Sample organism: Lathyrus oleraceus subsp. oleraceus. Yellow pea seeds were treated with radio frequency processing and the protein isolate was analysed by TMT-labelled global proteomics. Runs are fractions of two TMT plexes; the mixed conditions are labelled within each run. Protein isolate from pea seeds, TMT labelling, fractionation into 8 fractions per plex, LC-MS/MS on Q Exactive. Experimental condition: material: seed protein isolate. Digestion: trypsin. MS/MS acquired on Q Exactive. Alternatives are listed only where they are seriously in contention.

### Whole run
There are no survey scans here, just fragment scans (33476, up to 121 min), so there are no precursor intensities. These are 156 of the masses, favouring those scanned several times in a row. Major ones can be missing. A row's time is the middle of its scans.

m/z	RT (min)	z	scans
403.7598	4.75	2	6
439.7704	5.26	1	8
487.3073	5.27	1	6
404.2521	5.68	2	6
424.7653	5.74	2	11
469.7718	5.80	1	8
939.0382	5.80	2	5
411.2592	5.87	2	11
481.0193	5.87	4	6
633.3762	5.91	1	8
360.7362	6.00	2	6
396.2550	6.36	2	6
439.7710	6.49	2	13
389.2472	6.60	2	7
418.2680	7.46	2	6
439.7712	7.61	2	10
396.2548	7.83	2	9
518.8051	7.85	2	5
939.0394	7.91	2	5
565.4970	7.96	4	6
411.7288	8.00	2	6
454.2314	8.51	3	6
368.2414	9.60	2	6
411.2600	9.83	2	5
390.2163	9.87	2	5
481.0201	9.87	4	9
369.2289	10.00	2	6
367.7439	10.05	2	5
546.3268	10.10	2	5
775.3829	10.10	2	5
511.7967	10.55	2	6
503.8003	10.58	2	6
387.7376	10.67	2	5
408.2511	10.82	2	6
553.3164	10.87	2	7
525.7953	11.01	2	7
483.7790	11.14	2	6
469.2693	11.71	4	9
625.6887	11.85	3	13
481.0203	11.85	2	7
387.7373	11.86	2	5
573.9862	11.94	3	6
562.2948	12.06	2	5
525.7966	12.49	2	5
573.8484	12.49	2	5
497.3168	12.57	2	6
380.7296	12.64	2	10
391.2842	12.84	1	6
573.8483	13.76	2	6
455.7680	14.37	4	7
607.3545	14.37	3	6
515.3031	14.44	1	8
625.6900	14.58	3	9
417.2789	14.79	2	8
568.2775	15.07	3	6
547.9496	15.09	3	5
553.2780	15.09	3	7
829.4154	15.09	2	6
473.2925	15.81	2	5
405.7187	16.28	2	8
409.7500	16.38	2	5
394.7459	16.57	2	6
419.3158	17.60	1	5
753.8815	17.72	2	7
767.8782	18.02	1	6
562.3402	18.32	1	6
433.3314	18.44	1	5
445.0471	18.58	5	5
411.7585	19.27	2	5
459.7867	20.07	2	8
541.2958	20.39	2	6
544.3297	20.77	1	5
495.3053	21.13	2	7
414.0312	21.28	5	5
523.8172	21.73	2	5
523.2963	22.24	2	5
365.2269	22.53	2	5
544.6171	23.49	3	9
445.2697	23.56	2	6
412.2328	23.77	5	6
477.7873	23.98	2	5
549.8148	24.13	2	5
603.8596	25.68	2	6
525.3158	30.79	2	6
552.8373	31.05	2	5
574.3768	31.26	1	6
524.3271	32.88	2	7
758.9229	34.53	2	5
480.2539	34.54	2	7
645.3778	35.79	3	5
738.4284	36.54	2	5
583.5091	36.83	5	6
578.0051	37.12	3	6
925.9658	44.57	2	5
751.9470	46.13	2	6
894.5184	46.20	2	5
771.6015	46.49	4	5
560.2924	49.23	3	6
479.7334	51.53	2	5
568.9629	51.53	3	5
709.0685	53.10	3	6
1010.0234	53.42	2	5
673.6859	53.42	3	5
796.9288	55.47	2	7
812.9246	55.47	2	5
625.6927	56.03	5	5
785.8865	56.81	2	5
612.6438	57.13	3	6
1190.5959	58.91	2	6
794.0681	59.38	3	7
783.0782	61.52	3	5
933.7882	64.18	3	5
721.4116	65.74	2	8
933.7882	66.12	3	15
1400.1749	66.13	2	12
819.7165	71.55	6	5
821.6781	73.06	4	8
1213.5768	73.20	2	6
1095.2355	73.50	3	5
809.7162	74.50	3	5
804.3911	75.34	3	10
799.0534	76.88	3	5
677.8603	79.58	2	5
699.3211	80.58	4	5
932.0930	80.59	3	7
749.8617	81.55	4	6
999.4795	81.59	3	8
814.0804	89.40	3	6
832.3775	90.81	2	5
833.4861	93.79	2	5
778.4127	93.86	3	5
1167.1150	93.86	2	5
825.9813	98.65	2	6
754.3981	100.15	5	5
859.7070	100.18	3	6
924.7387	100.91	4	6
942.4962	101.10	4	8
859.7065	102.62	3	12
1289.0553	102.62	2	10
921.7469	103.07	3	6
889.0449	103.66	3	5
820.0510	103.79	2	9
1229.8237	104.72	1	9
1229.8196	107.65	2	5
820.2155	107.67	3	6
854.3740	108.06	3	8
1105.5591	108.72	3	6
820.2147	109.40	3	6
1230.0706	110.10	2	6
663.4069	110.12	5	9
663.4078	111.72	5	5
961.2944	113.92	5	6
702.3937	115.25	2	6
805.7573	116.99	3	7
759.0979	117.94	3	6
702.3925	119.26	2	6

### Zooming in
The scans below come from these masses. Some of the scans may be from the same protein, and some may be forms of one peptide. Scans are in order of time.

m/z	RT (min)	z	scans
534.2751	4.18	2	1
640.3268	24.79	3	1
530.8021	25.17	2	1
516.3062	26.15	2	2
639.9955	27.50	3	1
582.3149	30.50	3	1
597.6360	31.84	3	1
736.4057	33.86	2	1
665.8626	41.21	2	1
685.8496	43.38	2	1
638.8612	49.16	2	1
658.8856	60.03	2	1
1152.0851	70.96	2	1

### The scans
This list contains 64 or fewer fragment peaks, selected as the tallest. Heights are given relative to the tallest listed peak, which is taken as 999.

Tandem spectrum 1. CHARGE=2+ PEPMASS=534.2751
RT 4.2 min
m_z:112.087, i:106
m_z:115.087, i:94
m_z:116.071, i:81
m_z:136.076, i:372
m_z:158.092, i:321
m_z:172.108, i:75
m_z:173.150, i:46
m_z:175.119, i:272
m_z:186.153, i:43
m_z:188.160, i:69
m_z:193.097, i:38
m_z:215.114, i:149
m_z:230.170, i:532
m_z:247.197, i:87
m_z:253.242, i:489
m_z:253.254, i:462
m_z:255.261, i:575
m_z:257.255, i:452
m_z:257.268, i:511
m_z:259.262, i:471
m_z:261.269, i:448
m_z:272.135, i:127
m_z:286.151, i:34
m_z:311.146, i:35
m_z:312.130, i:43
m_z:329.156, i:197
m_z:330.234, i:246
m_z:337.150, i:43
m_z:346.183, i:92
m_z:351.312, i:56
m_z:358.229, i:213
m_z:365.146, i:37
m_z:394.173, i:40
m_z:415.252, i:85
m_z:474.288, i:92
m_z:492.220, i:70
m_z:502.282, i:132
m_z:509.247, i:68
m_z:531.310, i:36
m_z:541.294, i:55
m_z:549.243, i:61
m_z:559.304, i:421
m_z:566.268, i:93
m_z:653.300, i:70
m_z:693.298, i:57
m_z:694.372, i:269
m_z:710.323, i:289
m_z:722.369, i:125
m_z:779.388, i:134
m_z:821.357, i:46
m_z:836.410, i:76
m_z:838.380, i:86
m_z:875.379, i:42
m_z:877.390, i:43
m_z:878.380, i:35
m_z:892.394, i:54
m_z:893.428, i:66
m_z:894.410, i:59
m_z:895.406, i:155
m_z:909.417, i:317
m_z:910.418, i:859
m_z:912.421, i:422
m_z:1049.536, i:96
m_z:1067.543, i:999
Plausible peptides:
  (+229.16)-QGSGYGGGR: firm, 99%
Source protein: Uncharacterized protein (KIW84_011824, A0A9D5BFW8)
Ion assignments: y1 = 175.119 | y4 = 346.183 | y5 = 509.247 | y6 = 566.268 | y7 = 653.300 | y8 = 710.323 | b1 = 358.229 | b2 = 415.252 | b3 = 502.282 | b4 = 559.304 | b5 = 722.369 | b6 = 779.388 | b7 = 836.410 | b8 = 893.428 | y1-17 = 158.092 | y2-17 = 215.114 | y3-17 = 272.135 | y4-17 = 329.156 | y5-17 = 492.220 | y6-17 = 549.243 | y8-17 = 693.298 | b4-18 = 541.294 | a1 = 330.234 | a3 = 474.288 | a4 = 531.310 | a5 = 694.372 | prec = 1067.543 | int GSGY = 365.146 | Imm-R-17 = 112.087 | Imm-Y = 136.076 | tag ion = 230.170

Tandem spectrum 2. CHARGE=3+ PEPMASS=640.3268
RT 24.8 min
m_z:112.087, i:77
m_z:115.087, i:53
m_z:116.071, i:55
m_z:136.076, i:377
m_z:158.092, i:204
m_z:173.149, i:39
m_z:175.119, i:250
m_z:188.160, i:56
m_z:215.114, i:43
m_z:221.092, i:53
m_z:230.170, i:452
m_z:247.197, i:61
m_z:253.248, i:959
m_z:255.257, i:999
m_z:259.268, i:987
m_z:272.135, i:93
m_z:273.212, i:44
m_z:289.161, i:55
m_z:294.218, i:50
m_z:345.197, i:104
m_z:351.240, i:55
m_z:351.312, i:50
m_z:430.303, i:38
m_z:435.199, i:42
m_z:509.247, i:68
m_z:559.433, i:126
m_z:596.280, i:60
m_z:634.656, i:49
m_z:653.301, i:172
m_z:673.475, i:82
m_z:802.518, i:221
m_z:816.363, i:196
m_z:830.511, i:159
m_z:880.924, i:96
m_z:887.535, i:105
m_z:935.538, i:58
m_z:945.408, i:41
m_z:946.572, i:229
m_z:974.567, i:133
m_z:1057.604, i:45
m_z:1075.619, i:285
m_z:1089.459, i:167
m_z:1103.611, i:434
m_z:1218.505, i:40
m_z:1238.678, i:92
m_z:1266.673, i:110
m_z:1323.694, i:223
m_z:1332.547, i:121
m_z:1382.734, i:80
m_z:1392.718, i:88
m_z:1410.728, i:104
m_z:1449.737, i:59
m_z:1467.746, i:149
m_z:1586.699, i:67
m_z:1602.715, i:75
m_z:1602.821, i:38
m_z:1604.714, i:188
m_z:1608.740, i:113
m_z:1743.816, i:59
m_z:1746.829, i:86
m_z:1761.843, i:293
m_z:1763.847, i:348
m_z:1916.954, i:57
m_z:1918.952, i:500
Plausible peptides:
  (+229.16)-K(+229.16)NEGSEYGSGYGGR: firm, 99%
Source protein: Uncharacterized protein (KIW84_011824, A0A9D5BFW8)
Ion assignments: y1 = 175.119 | y3 = 289.161 | y5 = 509.247 | y6 = 596.280 | y7 = 653.301 | y8 = 816.363 | y9 = 945.408 | y11 = 1089.459 | y12 = 1218.505 | y13 = 1332.547 | b1^2 = 294.218 | b2^2 = 351.240 | b3 = 830.511 | b4 = 887.535 | b5 = 974.567 | b6 = 1103.611 | b7 = 1266.673 | b8 = 1323.694 | b9 = 1410.728 | b10 = 1467.746 | y1-17 = 158.092 | y2-17 = 215.114 | y3-17 = 272.135 | y4-17 = 435.199 | b9-18 = 1392.718 | b10-18 = 1449.737 | a1 = 559.433 | a2 = 673.475 | a3 = 802.518 | a5 = 946.572 | a6 = 1075.619 | a7 = 1238.678 | a9 = 1382.734 | prec-17^3 = 634.656 | Imm-R-17 = 112.087 | Imm-Y = 136.076 | tag ion = 230.170

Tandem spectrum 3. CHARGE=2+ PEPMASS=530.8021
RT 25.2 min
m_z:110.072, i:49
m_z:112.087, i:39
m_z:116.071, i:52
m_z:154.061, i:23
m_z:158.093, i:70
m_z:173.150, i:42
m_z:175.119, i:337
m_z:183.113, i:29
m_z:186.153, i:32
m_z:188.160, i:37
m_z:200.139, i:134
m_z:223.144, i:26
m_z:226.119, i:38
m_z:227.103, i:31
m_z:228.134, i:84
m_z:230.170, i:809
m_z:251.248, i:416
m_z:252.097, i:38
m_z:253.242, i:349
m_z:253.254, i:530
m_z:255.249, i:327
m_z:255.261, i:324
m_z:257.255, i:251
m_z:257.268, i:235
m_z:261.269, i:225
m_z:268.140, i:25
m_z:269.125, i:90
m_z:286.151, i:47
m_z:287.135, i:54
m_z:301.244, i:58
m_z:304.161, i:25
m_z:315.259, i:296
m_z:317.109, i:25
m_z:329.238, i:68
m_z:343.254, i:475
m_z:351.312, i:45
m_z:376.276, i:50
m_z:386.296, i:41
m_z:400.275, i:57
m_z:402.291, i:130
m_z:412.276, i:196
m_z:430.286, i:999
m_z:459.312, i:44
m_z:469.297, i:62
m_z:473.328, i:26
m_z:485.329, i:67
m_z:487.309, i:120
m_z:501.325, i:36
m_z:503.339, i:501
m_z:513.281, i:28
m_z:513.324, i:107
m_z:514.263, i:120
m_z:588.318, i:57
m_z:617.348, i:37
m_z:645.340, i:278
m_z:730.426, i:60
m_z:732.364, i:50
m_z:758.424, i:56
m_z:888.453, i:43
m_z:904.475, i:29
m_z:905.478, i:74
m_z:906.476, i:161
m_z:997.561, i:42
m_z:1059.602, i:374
Plausible peptides:
  (+229.16)-VSDGGLQR: fair, 70%
Source protein: Sucrose synthase 2 (SUS2, O24301), if the peptide is right
Ion assignments: y1 = 175.119 | y7 = 732.364 | b1 = 329.238 | b4 = 588.318 | b5 = 645.340 | b6 = 758.424 | y1-17 = 158.093 | y2-17 = 286.151 | a1 = 301.244 | a5 = 617.348 | a6 = 730.426 | Imm-R-17 = 112.087 | tag ion = 230.170

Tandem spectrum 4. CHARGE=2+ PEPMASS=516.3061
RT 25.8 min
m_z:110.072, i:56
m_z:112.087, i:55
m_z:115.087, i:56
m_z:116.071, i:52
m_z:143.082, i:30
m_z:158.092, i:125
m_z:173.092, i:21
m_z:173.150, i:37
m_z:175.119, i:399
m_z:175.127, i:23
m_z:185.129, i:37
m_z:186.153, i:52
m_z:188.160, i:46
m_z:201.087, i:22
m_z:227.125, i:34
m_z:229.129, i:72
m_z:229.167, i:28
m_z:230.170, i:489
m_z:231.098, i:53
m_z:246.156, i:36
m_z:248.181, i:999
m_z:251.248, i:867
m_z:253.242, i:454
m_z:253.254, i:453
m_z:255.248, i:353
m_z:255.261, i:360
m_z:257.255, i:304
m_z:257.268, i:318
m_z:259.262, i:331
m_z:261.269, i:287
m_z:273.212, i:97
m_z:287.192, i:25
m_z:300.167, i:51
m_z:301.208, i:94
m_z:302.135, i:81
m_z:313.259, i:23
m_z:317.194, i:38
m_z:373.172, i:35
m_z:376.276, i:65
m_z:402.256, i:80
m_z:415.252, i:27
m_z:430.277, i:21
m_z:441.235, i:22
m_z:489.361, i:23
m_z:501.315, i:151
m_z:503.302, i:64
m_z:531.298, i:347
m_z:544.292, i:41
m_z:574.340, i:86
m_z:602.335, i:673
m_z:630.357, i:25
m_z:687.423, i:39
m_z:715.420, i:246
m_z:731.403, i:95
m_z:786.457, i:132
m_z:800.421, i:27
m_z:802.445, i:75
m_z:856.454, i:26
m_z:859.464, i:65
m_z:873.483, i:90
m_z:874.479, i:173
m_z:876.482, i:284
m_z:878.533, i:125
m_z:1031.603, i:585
Plausible peptides:
  (+229.16)-ATEAIAAR: firm, 99%
Source protein: Peroxisomal and mitochondrial division factor 2-like (KIW84_020424, A0A9D5B7B8)
Ion assignments: y1 = 175.119 | y2 = 246.156 | y3 = 317.194 | y4 = 430.277 | y5 = 501.315 | y6 = 630.357 | y7 = 731.403 | b1 = 301.208 | b2 = 402.256 | b3 = 531.298 | b4 = 602.335 | b5 = 715.420 | b6 = 786.457 | y1-17 = 158.092 | y2-17 = 229.129 | y3-17 = 300.167 | a1 = 273.212 | a3 = 503.302 | a4 = 574.340 | a5 = 687.423 | prec = 1031.603 | int TEA = 302.135 | Imm-R-17 = 112.087 | tag ion = 230.170

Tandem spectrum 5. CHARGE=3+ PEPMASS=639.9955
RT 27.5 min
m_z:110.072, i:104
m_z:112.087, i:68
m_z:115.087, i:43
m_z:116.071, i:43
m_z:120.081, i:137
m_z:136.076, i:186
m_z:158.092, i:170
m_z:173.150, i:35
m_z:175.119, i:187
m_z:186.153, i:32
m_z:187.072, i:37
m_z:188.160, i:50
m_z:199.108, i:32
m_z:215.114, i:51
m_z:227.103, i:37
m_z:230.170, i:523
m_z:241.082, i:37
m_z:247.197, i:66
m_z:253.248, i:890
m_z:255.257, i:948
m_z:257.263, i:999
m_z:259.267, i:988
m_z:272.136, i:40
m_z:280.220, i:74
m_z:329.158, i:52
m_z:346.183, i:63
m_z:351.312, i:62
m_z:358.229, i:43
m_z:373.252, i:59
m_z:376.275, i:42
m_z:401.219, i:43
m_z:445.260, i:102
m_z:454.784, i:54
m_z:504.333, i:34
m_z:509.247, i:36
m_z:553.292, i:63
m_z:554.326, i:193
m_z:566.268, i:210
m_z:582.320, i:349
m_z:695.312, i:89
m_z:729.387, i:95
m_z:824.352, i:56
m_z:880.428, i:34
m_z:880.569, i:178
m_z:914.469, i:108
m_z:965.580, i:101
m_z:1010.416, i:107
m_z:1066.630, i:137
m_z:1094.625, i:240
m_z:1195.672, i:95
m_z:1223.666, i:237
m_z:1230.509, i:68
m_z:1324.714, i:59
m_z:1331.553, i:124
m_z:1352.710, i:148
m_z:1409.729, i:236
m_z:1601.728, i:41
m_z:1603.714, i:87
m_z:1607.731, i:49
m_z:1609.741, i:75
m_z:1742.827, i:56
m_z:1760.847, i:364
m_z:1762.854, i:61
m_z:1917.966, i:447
Plausible peptides:
  (+229.16)-K(+229.16)TGYGEEEGYGGGR: firm, 99%
Source protein: Uncharacterized protein (KIW84_011824, A0A9D5BFW8)
Ion assignments: y1 = 175.119 | y4 = 346.183 | y5 = 509.247 | y6 = 566.268 | y7 = 695.312 | y8 = 824.352 | y10 = 1010.416 | y12 = 1230.509 | y13 = 1331.553 | b3^2 = 373.252 | b4^2 = 454.784 | b5 = 965.580 | b6 = 1094.625 | b7 = 1223.666 | b8 = 1352.710 | b9 = 1409.729 | y1-17 = 158.092 | y2-17 = 215.114 | y3-17 = 272.136 | y4-17 = 329.158 | a6 = 1066.630 | a7 = 1195.672 | a8 = 1324.714 | prec = 1917.966 | Imm-R-17 = 112.087 | Imm-Y = 136.076 | tag ion = 230.170

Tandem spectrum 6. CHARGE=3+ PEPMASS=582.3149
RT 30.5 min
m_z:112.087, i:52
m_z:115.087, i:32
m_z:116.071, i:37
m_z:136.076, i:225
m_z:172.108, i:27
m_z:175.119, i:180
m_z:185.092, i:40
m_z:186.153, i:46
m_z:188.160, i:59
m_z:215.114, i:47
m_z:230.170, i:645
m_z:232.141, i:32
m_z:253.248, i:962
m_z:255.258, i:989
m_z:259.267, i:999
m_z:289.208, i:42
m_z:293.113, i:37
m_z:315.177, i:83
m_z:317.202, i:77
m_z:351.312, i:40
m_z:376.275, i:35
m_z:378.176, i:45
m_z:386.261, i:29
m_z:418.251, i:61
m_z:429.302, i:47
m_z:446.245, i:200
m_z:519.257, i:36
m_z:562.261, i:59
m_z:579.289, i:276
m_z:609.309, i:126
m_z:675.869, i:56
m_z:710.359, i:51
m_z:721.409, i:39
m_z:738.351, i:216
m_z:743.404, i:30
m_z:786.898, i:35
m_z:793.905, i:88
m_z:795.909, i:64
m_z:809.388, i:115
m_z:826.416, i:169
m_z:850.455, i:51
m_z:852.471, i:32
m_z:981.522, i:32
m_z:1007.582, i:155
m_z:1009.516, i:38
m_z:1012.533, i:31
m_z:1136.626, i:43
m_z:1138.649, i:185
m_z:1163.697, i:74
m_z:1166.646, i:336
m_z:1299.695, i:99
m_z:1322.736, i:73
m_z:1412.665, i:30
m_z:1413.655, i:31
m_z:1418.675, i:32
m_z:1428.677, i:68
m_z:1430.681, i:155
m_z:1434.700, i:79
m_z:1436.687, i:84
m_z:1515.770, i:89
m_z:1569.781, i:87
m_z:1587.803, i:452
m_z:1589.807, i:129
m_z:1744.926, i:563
Plausible peptides:
  (+229.16)-SEYEAK(+229.16)PSYGR: firm, 99%
Source protein: Uncharacterized protein (KIW84_011824, A0A9D5BFW8)
Ion assignments: y1 = 175.119 | y2 = 232.141 | y5 = 579.289 | y7 = 1007.582 | y8 = 1136.626 | y9 = 1299.695 | b1 = 317.202 | b2 = 446.245 | b3 = 609.309 | b4 = 738.351 | b5 = 809.388 | b6 = 1166.646 | b8^2 = 675.869 | y2-17 = 215.114 | y3-17 = 378.176 | y5-17 = 562.261 | a1 = 289.208 | a2 = 418.251 | a4 = 710.359 | a6 = 1138.649 | prec = 1744.926 | int YEAK(+229.16) = 721.409 | Imm-R-17 = 112.087 | Imm-Y = 136.076 | tag ion = 230.170

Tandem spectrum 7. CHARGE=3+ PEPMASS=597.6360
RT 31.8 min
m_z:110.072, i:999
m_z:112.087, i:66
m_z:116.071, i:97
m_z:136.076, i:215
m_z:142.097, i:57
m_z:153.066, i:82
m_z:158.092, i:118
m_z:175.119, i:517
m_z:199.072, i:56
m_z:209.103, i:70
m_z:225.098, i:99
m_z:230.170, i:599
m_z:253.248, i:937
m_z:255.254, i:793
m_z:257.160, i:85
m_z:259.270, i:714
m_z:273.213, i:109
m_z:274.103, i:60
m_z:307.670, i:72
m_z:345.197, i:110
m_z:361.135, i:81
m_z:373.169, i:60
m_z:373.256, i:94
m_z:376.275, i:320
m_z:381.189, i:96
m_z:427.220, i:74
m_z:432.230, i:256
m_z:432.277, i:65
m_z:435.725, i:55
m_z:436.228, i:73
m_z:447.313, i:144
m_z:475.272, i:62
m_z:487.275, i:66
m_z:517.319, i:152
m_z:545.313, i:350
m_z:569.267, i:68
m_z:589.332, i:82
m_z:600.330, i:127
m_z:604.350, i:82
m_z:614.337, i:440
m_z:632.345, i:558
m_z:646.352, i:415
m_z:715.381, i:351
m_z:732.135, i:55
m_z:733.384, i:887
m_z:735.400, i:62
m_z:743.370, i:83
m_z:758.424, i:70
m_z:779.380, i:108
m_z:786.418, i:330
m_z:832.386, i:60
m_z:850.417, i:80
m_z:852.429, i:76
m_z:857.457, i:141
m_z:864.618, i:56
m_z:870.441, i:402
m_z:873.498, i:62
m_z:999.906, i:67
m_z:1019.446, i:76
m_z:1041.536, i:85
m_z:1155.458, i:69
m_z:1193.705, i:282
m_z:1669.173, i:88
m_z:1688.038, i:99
Plausible peptides:
  (+229.16)-DSLSM(+15.99)AAHSGSEVVR: firm, 99%
Source protein: phosphoribosylformylglycinamidine synthase (KIW84_070666, A0A9D4VG90)
Ion assignments: y1 = 175.119 | y3 = 373.256 | y5 = 589.332 | y6 = 646.352 | y7 = 733.384 | y8 = 870.441 | y8^2 = 435.725 | b1 = 345.197 | b2 = 432.230 | b3 = 545.313 | b4 = 632.345 | b5 = 779.380 | b6 = 850.417 | y1-17 = 158.092 | y2-17 = 257.160 | y8-18 = 852.429 | b4-18 = 614.337 | b5-64 = 715.381 | b6-64 = 786.418 | b7-64 = 857.457 | a3 = 517.319 | a4 = 604.350 | int AH = 209.103 | int HS = 225.098 | int GSE = 274.103 | int SGSE = 361.135 | int GSEV = 373.169 | Imm-H = 110.072 | Imm-R-17 = 112.087 | tag ion = 230.170

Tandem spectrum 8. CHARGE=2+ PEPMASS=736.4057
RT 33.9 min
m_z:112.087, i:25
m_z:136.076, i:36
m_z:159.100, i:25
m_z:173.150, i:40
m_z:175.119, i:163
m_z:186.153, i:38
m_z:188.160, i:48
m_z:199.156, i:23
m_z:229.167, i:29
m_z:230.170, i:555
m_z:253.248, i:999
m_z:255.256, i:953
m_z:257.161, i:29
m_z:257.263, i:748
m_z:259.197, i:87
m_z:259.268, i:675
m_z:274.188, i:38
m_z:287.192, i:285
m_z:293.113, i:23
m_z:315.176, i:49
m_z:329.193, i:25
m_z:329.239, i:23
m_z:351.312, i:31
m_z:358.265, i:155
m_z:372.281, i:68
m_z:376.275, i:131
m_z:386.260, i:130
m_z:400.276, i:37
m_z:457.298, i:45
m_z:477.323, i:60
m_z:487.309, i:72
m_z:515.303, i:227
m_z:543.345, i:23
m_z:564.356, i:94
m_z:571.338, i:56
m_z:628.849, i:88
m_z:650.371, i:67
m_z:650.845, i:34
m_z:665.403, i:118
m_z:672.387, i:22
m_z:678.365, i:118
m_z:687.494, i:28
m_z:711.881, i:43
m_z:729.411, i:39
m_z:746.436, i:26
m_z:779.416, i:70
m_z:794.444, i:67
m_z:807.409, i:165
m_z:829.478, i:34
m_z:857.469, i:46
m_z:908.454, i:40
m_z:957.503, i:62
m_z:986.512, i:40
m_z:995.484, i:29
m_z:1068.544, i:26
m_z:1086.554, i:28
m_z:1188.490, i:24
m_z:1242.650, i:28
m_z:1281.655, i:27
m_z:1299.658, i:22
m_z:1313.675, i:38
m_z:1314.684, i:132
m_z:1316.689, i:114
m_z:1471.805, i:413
Plausible peptides:
  (+229.16)-GVEYETSTK(+229.16): firm, 99%
Source protein: Uncharacterized protein (KIW84_058437, A0A9D4X7D9)
Ion assignments: y1 = 376.275 | y2 = 477.323 | y3 = 564.356 | y4 = 665.403 | y5 = 794.444 | y6 = 957.503 | y7 = 1086.554 | b1 = 287.192 | b2 = 386.260 | b3 = 515.303 | b4 = 678.365 | b5 = 807.409 | b6 = 908.454 | b7 = 995.484 | y7-18 = 1068.544 | a1 = 259.197 | a2 = 358.265 | a3 = 487.309 | a4 = 650.371 | a5 = 779.416 | prec = 1471.805 | Imm-Y = 136.076 | tag ion = 230.170

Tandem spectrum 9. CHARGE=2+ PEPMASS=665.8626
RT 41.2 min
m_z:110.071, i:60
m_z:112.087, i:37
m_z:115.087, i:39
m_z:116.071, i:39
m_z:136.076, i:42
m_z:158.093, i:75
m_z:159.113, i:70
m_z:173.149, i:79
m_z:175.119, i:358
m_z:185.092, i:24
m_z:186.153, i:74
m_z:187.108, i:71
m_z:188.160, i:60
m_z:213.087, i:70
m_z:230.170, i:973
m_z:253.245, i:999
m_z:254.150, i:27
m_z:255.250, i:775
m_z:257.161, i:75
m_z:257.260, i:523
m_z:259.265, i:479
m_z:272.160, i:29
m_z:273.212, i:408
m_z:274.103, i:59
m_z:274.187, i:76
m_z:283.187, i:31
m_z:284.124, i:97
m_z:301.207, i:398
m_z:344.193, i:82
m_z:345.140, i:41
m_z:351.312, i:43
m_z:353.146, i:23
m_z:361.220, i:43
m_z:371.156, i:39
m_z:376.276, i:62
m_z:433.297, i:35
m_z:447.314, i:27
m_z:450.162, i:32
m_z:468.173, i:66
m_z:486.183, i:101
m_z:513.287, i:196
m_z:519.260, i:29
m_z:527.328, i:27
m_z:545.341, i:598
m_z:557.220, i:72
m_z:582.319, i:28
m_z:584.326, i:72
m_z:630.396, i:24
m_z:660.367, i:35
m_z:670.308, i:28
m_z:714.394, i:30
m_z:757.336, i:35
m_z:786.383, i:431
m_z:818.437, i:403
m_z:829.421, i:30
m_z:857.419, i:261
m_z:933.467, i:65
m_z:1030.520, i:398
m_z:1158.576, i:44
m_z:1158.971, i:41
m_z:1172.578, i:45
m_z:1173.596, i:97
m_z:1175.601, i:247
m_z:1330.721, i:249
Plausible peptides:
  (+229.16)-APDASDALSVR: firm, 99%
Source protein: Serine/threonine-protein kinase BSK1-like TPR repeats domain-containing protein (KIW84_030318, A0A9D5AYR8)
Ion assignments: y1 = 175.119 | y2 = 274.187 | y3 = 361.220 | y5 = 545.341 | y6 = 660.367 | y8 = 818.437 | y9 = 933.467 | y10 = 1030.520 | b1 = 301.207 | b3 = 513.287 | b4 = 584.326 | b6 = 786.383 | b7 = 857.419 | y1-17 = 158.093 | y2-17 = 257.161 | y3-17 = 344.193 | y5-18 = 527.328 | a1 = 273.212 | a7 = 829.421 | prec = 1330.721 | int ALS-18 = 254.150 | int ALS = 272.160 | int DAS = 274.103 | int PDA = 284.124 | int ASDA = 345.140 | int PDAS = 371.156 | int PDASD = 486.183 | int PDASDA = 557.220 | Imm-R-17 = 112.087 | tag ion = 230.170

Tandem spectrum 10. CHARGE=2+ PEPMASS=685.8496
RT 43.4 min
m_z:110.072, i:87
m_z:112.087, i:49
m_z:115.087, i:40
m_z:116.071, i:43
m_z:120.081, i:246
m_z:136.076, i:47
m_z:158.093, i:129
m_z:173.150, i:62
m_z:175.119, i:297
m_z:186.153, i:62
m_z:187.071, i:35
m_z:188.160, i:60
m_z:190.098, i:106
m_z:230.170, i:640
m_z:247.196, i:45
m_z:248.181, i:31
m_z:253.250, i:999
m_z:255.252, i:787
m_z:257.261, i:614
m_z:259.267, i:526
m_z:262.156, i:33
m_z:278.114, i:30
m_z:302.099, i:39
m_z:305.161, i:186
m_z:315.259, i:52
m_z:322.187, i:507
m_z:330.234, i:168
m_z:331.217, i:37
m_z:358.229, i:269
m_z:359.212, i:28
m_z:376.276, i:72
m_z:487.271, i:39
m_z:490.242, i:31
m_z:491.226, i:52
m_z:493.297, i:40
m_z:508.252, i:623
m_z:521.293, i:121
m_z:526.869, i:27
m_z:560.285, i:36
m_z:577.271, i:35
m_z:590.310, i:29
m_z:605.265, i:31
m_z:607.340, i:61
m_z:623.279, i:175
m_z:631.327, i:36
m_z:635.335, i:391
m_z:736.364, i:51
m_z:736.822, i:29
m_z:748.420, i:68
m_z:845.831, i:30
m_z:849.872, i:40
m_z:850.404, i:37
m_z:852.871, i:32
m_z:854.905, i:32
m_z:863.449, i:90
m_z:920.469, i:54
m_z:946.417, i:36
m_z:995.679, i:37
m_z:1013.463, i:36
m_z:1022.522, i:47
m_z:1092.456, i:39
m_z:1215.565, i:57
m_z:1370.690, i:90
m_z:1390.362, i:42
Plausible peptides:
  (+229.16)-QYNLN(+0.98)GEFR: firm, 99%
Source protein: Sucrose synthase 2 (SUS2, O24301)
Ion assignments: y1 = 175.119 | y2 = 322.187 | y4 = 508.252 | y5 = 623.279 | y6 = 736.364 | y7 = 850.404 | y8 = 1013.463 | b1 = 358.229 | b2 = 521.293 | b3 = 635.335 | b4 = 748.420 | b5 = 863.449 | b6 = 920.469 | y1-17 = 158.093 | y2-17 = 305.161 | y4-18 = 490.242 | y4-17 = 491.226 | y5-18 = 605.265 | a1 = 330.234 | a2 = 493.297 | a3 = 607.340 | prec = 1370.690 | int GE = 187.071 | int YN = 278.114 | int N(+0.98)GE = 302.099 | Imm-R-17 = 112.087 | Imm-F = 120.081 | Imm-Y = 136.076 | tag ion = 230.170

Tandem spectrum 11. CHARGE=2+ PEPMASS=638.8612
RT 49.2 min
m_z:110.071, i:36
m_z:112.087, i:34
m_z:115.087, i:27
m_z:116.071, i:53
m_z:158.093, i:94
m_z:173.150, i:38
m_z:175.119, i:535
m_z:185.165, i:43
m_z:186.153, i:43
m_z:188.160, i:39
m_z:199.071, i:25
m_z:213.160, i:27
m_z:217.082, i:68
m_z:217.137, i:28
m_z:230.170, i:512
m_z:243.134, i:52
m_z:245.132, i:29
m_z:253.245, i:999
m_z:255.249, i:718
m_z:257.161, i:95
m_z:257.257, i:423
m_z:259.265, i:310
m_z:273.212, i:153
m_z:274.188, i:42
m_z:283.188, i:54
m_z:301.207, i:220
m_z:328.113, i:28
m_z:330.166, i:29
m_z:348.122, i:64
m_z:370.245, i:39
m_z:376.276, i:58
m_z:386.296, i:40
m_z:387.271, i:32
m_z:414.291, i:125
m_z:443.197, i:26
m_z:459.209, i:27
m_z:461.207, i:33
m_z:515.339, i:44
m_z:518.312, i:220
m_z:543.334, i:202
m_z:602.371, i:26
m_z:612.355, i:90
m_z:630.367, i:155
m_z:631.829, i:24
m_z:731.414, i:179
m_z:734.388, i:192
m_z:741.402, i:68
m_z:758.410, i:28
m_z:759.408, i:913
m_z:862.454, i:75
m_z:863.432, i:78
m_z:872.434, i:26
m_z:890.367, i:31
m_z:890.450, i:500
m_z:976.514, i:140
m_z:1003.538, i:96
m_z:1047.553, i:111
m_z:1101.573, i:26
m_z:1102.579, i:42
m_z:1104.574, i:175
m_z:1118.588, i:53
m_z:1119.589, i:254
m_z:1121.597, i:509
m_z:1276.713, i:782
Plausible peptides:
  (+229.16)-ALESEMLVR: firm, 99%
Source protein: Sucrose synthase 2 (SUS2, O24301)
Ion assignments: y1 = 175.119 | y2 = 274.188 | y3 = 387.271 | y4 = 518.312 | y6 = 734.388 | y7 = 863.432 | y8 = 976.514 | b1 = 301.207 | b2 = 414.291 | b3 = 543.334 | b4 = 630.367 | b5 = 759.408 | b6 = 890.450 | b7 = 1003.538 | y1-17 = 158.093 | y2-17 = 257.161 | y3-17 = 370.245 | b4-18 = 612.355 | b5-18 = 741.402 | b6-18 = 872.434 | a1 = 273.212 | a2 = 386.296 | a3 = 515.339 | a4 = 602.371 | a5 = 731.414 | a6 = 862.454 | prec = 1276.713 | int LV-28 = 185.165 | int ES-18 = 199.071 | int LV = 213.160 | int ES = 217.082 | int ML-28 = 217.137 | int LE = 243.134 | int ML = 245.132 | int LES = 330.166 | int SEM = 348.122 | int LESE = 459.209 | int SEML = 461.207 | Imm-R-17 = 112.087 | tag ion = 230.170

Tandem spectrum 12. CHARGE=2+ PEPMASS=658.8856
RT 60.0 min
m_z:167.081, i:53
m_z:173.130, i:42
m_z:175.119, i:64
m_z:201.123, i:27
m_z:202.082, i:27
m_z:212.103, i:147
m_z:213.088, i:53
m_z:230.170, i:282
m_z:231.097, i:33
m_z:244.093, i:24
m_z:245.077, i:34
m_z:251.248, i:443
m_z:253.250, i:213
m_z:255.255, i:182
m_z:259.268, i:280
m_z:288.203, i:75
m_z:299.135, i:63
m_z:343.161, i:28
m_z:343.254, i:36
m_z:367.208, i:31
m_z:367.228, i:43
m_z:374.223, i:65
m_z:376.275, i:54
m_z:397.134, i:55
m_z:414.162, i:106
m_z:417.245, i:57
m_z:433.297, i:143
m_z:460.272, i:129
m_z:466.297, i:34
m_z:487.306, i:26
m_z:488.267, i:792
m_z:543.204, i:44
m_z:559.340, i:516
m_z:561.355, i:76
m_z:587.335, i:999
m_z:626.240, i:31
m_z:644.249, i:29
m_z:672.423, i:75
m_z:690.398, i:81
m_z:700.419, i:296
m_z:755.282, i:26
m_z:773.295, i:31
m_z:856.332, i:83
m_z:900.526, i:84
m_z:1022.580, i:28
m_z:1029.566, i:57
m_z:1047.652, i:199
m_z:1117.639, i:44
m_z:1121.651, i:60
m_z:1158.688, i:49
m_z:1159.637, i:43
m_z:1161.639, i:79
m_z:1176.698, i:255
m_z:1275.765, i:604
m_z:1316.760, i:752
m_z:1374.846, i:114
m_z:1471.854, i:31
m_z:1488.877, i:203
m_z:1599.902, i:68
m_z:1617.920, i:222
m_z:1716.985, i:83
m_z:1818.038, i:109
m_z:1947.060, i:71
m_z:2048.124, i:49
Plausible peptides:
  (+229.16)-LTVEIDELR: fair, 70%
Source protein: Peroxisomal and mitochondrial division factor 2-like (KIW84_020424, A0A9D5B7B8), if the peptide is right
Ion assignments: y1 = 175.119 | y2 = 288.203 | y3 = 417.245 | b1 = 343.254 | b6 = 900.526 | b7 = 1029.566 | prec = 1316.760 | tag ion = 230.170
Another precursor seems to contribute: (+229.16)-GSNVIPNSDETETVENVVEK(+229.16)EQGK(+229.16), 5+, precursor 658.75. Ions: b2 = 374.223 | y1 = 376.275 | y2 = 433.297 | b3 = 488.267 | y3 = 561.355 | b4 = 587.335 | y4 = 690.398 | b5 = 700.419 | y5 = 1047.652 | y6 = 1176.698 | y7 = 1275.765 | y9 = 1488.877 | y10 = 1617.920 | y11 = 1716.985 | y12 = 1818.038 | y14 = 2048.124

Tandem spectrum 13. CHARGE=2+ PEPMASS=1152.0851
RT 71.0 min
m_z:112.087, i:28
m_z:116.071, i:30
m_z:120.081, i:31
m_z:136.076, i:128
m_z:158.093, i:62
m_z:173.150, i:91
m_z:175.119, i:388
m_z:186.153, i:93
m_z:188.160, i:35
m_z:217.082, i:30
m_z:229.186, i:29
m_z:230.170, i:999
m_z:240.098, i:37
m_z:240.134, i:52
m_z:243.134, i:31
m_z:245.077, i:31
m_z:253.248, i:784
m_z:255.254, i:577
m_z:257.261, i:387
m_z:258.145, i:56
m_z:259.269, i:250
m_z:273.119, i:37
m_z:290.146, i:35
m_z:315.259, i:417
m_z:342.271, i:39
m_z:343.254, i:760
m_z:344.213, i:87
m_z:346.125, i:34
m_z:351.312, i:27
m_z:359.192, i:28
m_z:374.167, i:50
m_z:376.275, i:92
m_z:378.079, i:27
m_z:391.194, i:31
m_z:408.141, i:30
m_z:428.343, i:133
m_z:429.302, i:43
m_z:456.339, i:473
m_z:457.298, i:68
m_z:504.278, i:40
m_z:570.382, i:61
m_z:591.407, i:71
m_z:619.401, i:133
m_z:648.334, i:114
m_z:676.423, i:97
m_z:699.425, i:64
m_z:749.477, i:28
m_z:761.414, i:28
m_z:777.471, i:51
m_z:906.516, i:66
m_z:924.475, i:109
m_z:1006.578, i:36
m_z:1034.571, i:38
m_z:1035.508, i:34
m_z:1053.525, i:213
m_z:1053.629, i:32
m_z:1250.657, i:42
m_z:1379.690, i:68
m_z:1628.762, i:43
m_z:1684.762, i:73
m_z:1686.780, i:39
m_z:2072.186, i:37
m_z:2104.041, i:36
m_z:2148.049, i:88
Plausible peptides:
  (+229.16)-LLYGTEQTDEYIGSLTDR: firm, 99%
Source protein: Sucrose synthase 2 (SUS2, O24301)
Ion assignments: y1 = 175.119 | y2 = 290.146 | y3 = 391.194 | y4 = 504.278 | y6 = 648.334 | y7 = 761.414 | y8 = 924.475 | y9 = 1053.525 | y15 = 1684.762 | b1 = 343.254 | b2 = 456.339 | b3 = 619.401 | b4 = 676.423 | b5 = 777.471 | b6 = 906.516 | b7 = 1034.571 | b9 = 1250.657 | b10 = 1379.690 | y1-17 = 158.093 | y2-17 = 273.119 | y3-17 = 374.167 | y9-18 = 1035.508 | a1 = 315.259 | a2 = 428.343 | a3 = 591.407 | a5 = 749.477 | a7 = 1006.578 | int TD = 217.082 | int IGS-18 = 240.134 | int DE = 245.077 | int IGS = 258.145 | int TDE = 346.125 | int GSLT = 359.192 | int DEY = 408.141 | Imm-R-17 = 112.087 | Imm-Y = 136.076 | tag ion = 230.170

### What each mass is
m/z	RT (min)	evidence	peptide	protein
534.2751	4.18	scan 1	(+229.16)-QGSGYGGGR	Uncharacterized protein (A0A9D5BFW8)
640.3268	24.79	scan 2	(+229.16)-K(+229.16)NEGSEYGSGYGGR	Uncharacterized protein (A0A9D5BFW8)
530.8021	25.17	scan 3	(+229.16)-VSDGGLQR (uncertain)	SUS2, if the peptide is right
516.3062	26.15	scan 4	(+229.16)-ATEAIAAR	Peroxisomal and mitochondrial division factor 2-like (A0A9D5B7B8)
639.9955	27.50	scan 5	(+229.16)-K(+229.16)TGYGEEEGYGGGR	Uncharacterized protein (A0A9D5BFW8)
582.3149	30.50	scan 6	(+229.16)-SEYEAK(+229.16)PSYGR	Uncharacterized protein (A0A9D5BFW8)
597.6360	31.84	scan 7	(+229.16)-DSLSM(+15.99)AAHSGSEVVR	phosphoribosylformylglycinamidine synthase (A0A9D4VG90)
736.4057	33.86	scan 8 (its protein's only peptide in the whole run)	(+229.16)-GVEYETSTK(+229.16)	Uncharacterized protein (A0A9D4X7D9) (rests on one peptide)
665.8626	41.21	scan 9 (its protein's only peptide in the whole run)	(+229.16)-APDASDALSVR	Serine/threonine-protein kinase BSK1-like TPR repeats domain-containing protein (A0A9D5AYR8) (rests on one peptide)
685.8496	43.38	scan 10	(+229.16)-QYNLN(+0.98)GEFR	SUS2
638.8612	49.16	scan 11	(+229.16)-ALESEMLVR	SUS2
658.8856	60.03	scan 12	(+229.16)-LTVEIDELR (uncertain)	Peroxisomal and mitochondrial division factor 2-like (A0A9D5B7B8), if the peptide is right
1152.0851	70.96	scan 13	(+229.16)-LLYGTEQTDEYIGSLTDR	SUS2

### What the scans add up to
- Scans 1, 2, 5 and 6: 4 peptides of Uncharacterized protein (KIW84_011824, A0A9D5BFW8). These scans cover residues 131-139, 187-200 and 236-260 of its 346 residues.
- Scans 10, 11 and 13: 3 peptides of Sucrose synthase 2 (SUS2, O24301). These scans cover residues 315-323, 554-571 and 637-645 of its 809 residues. Scan 3 may belong here too.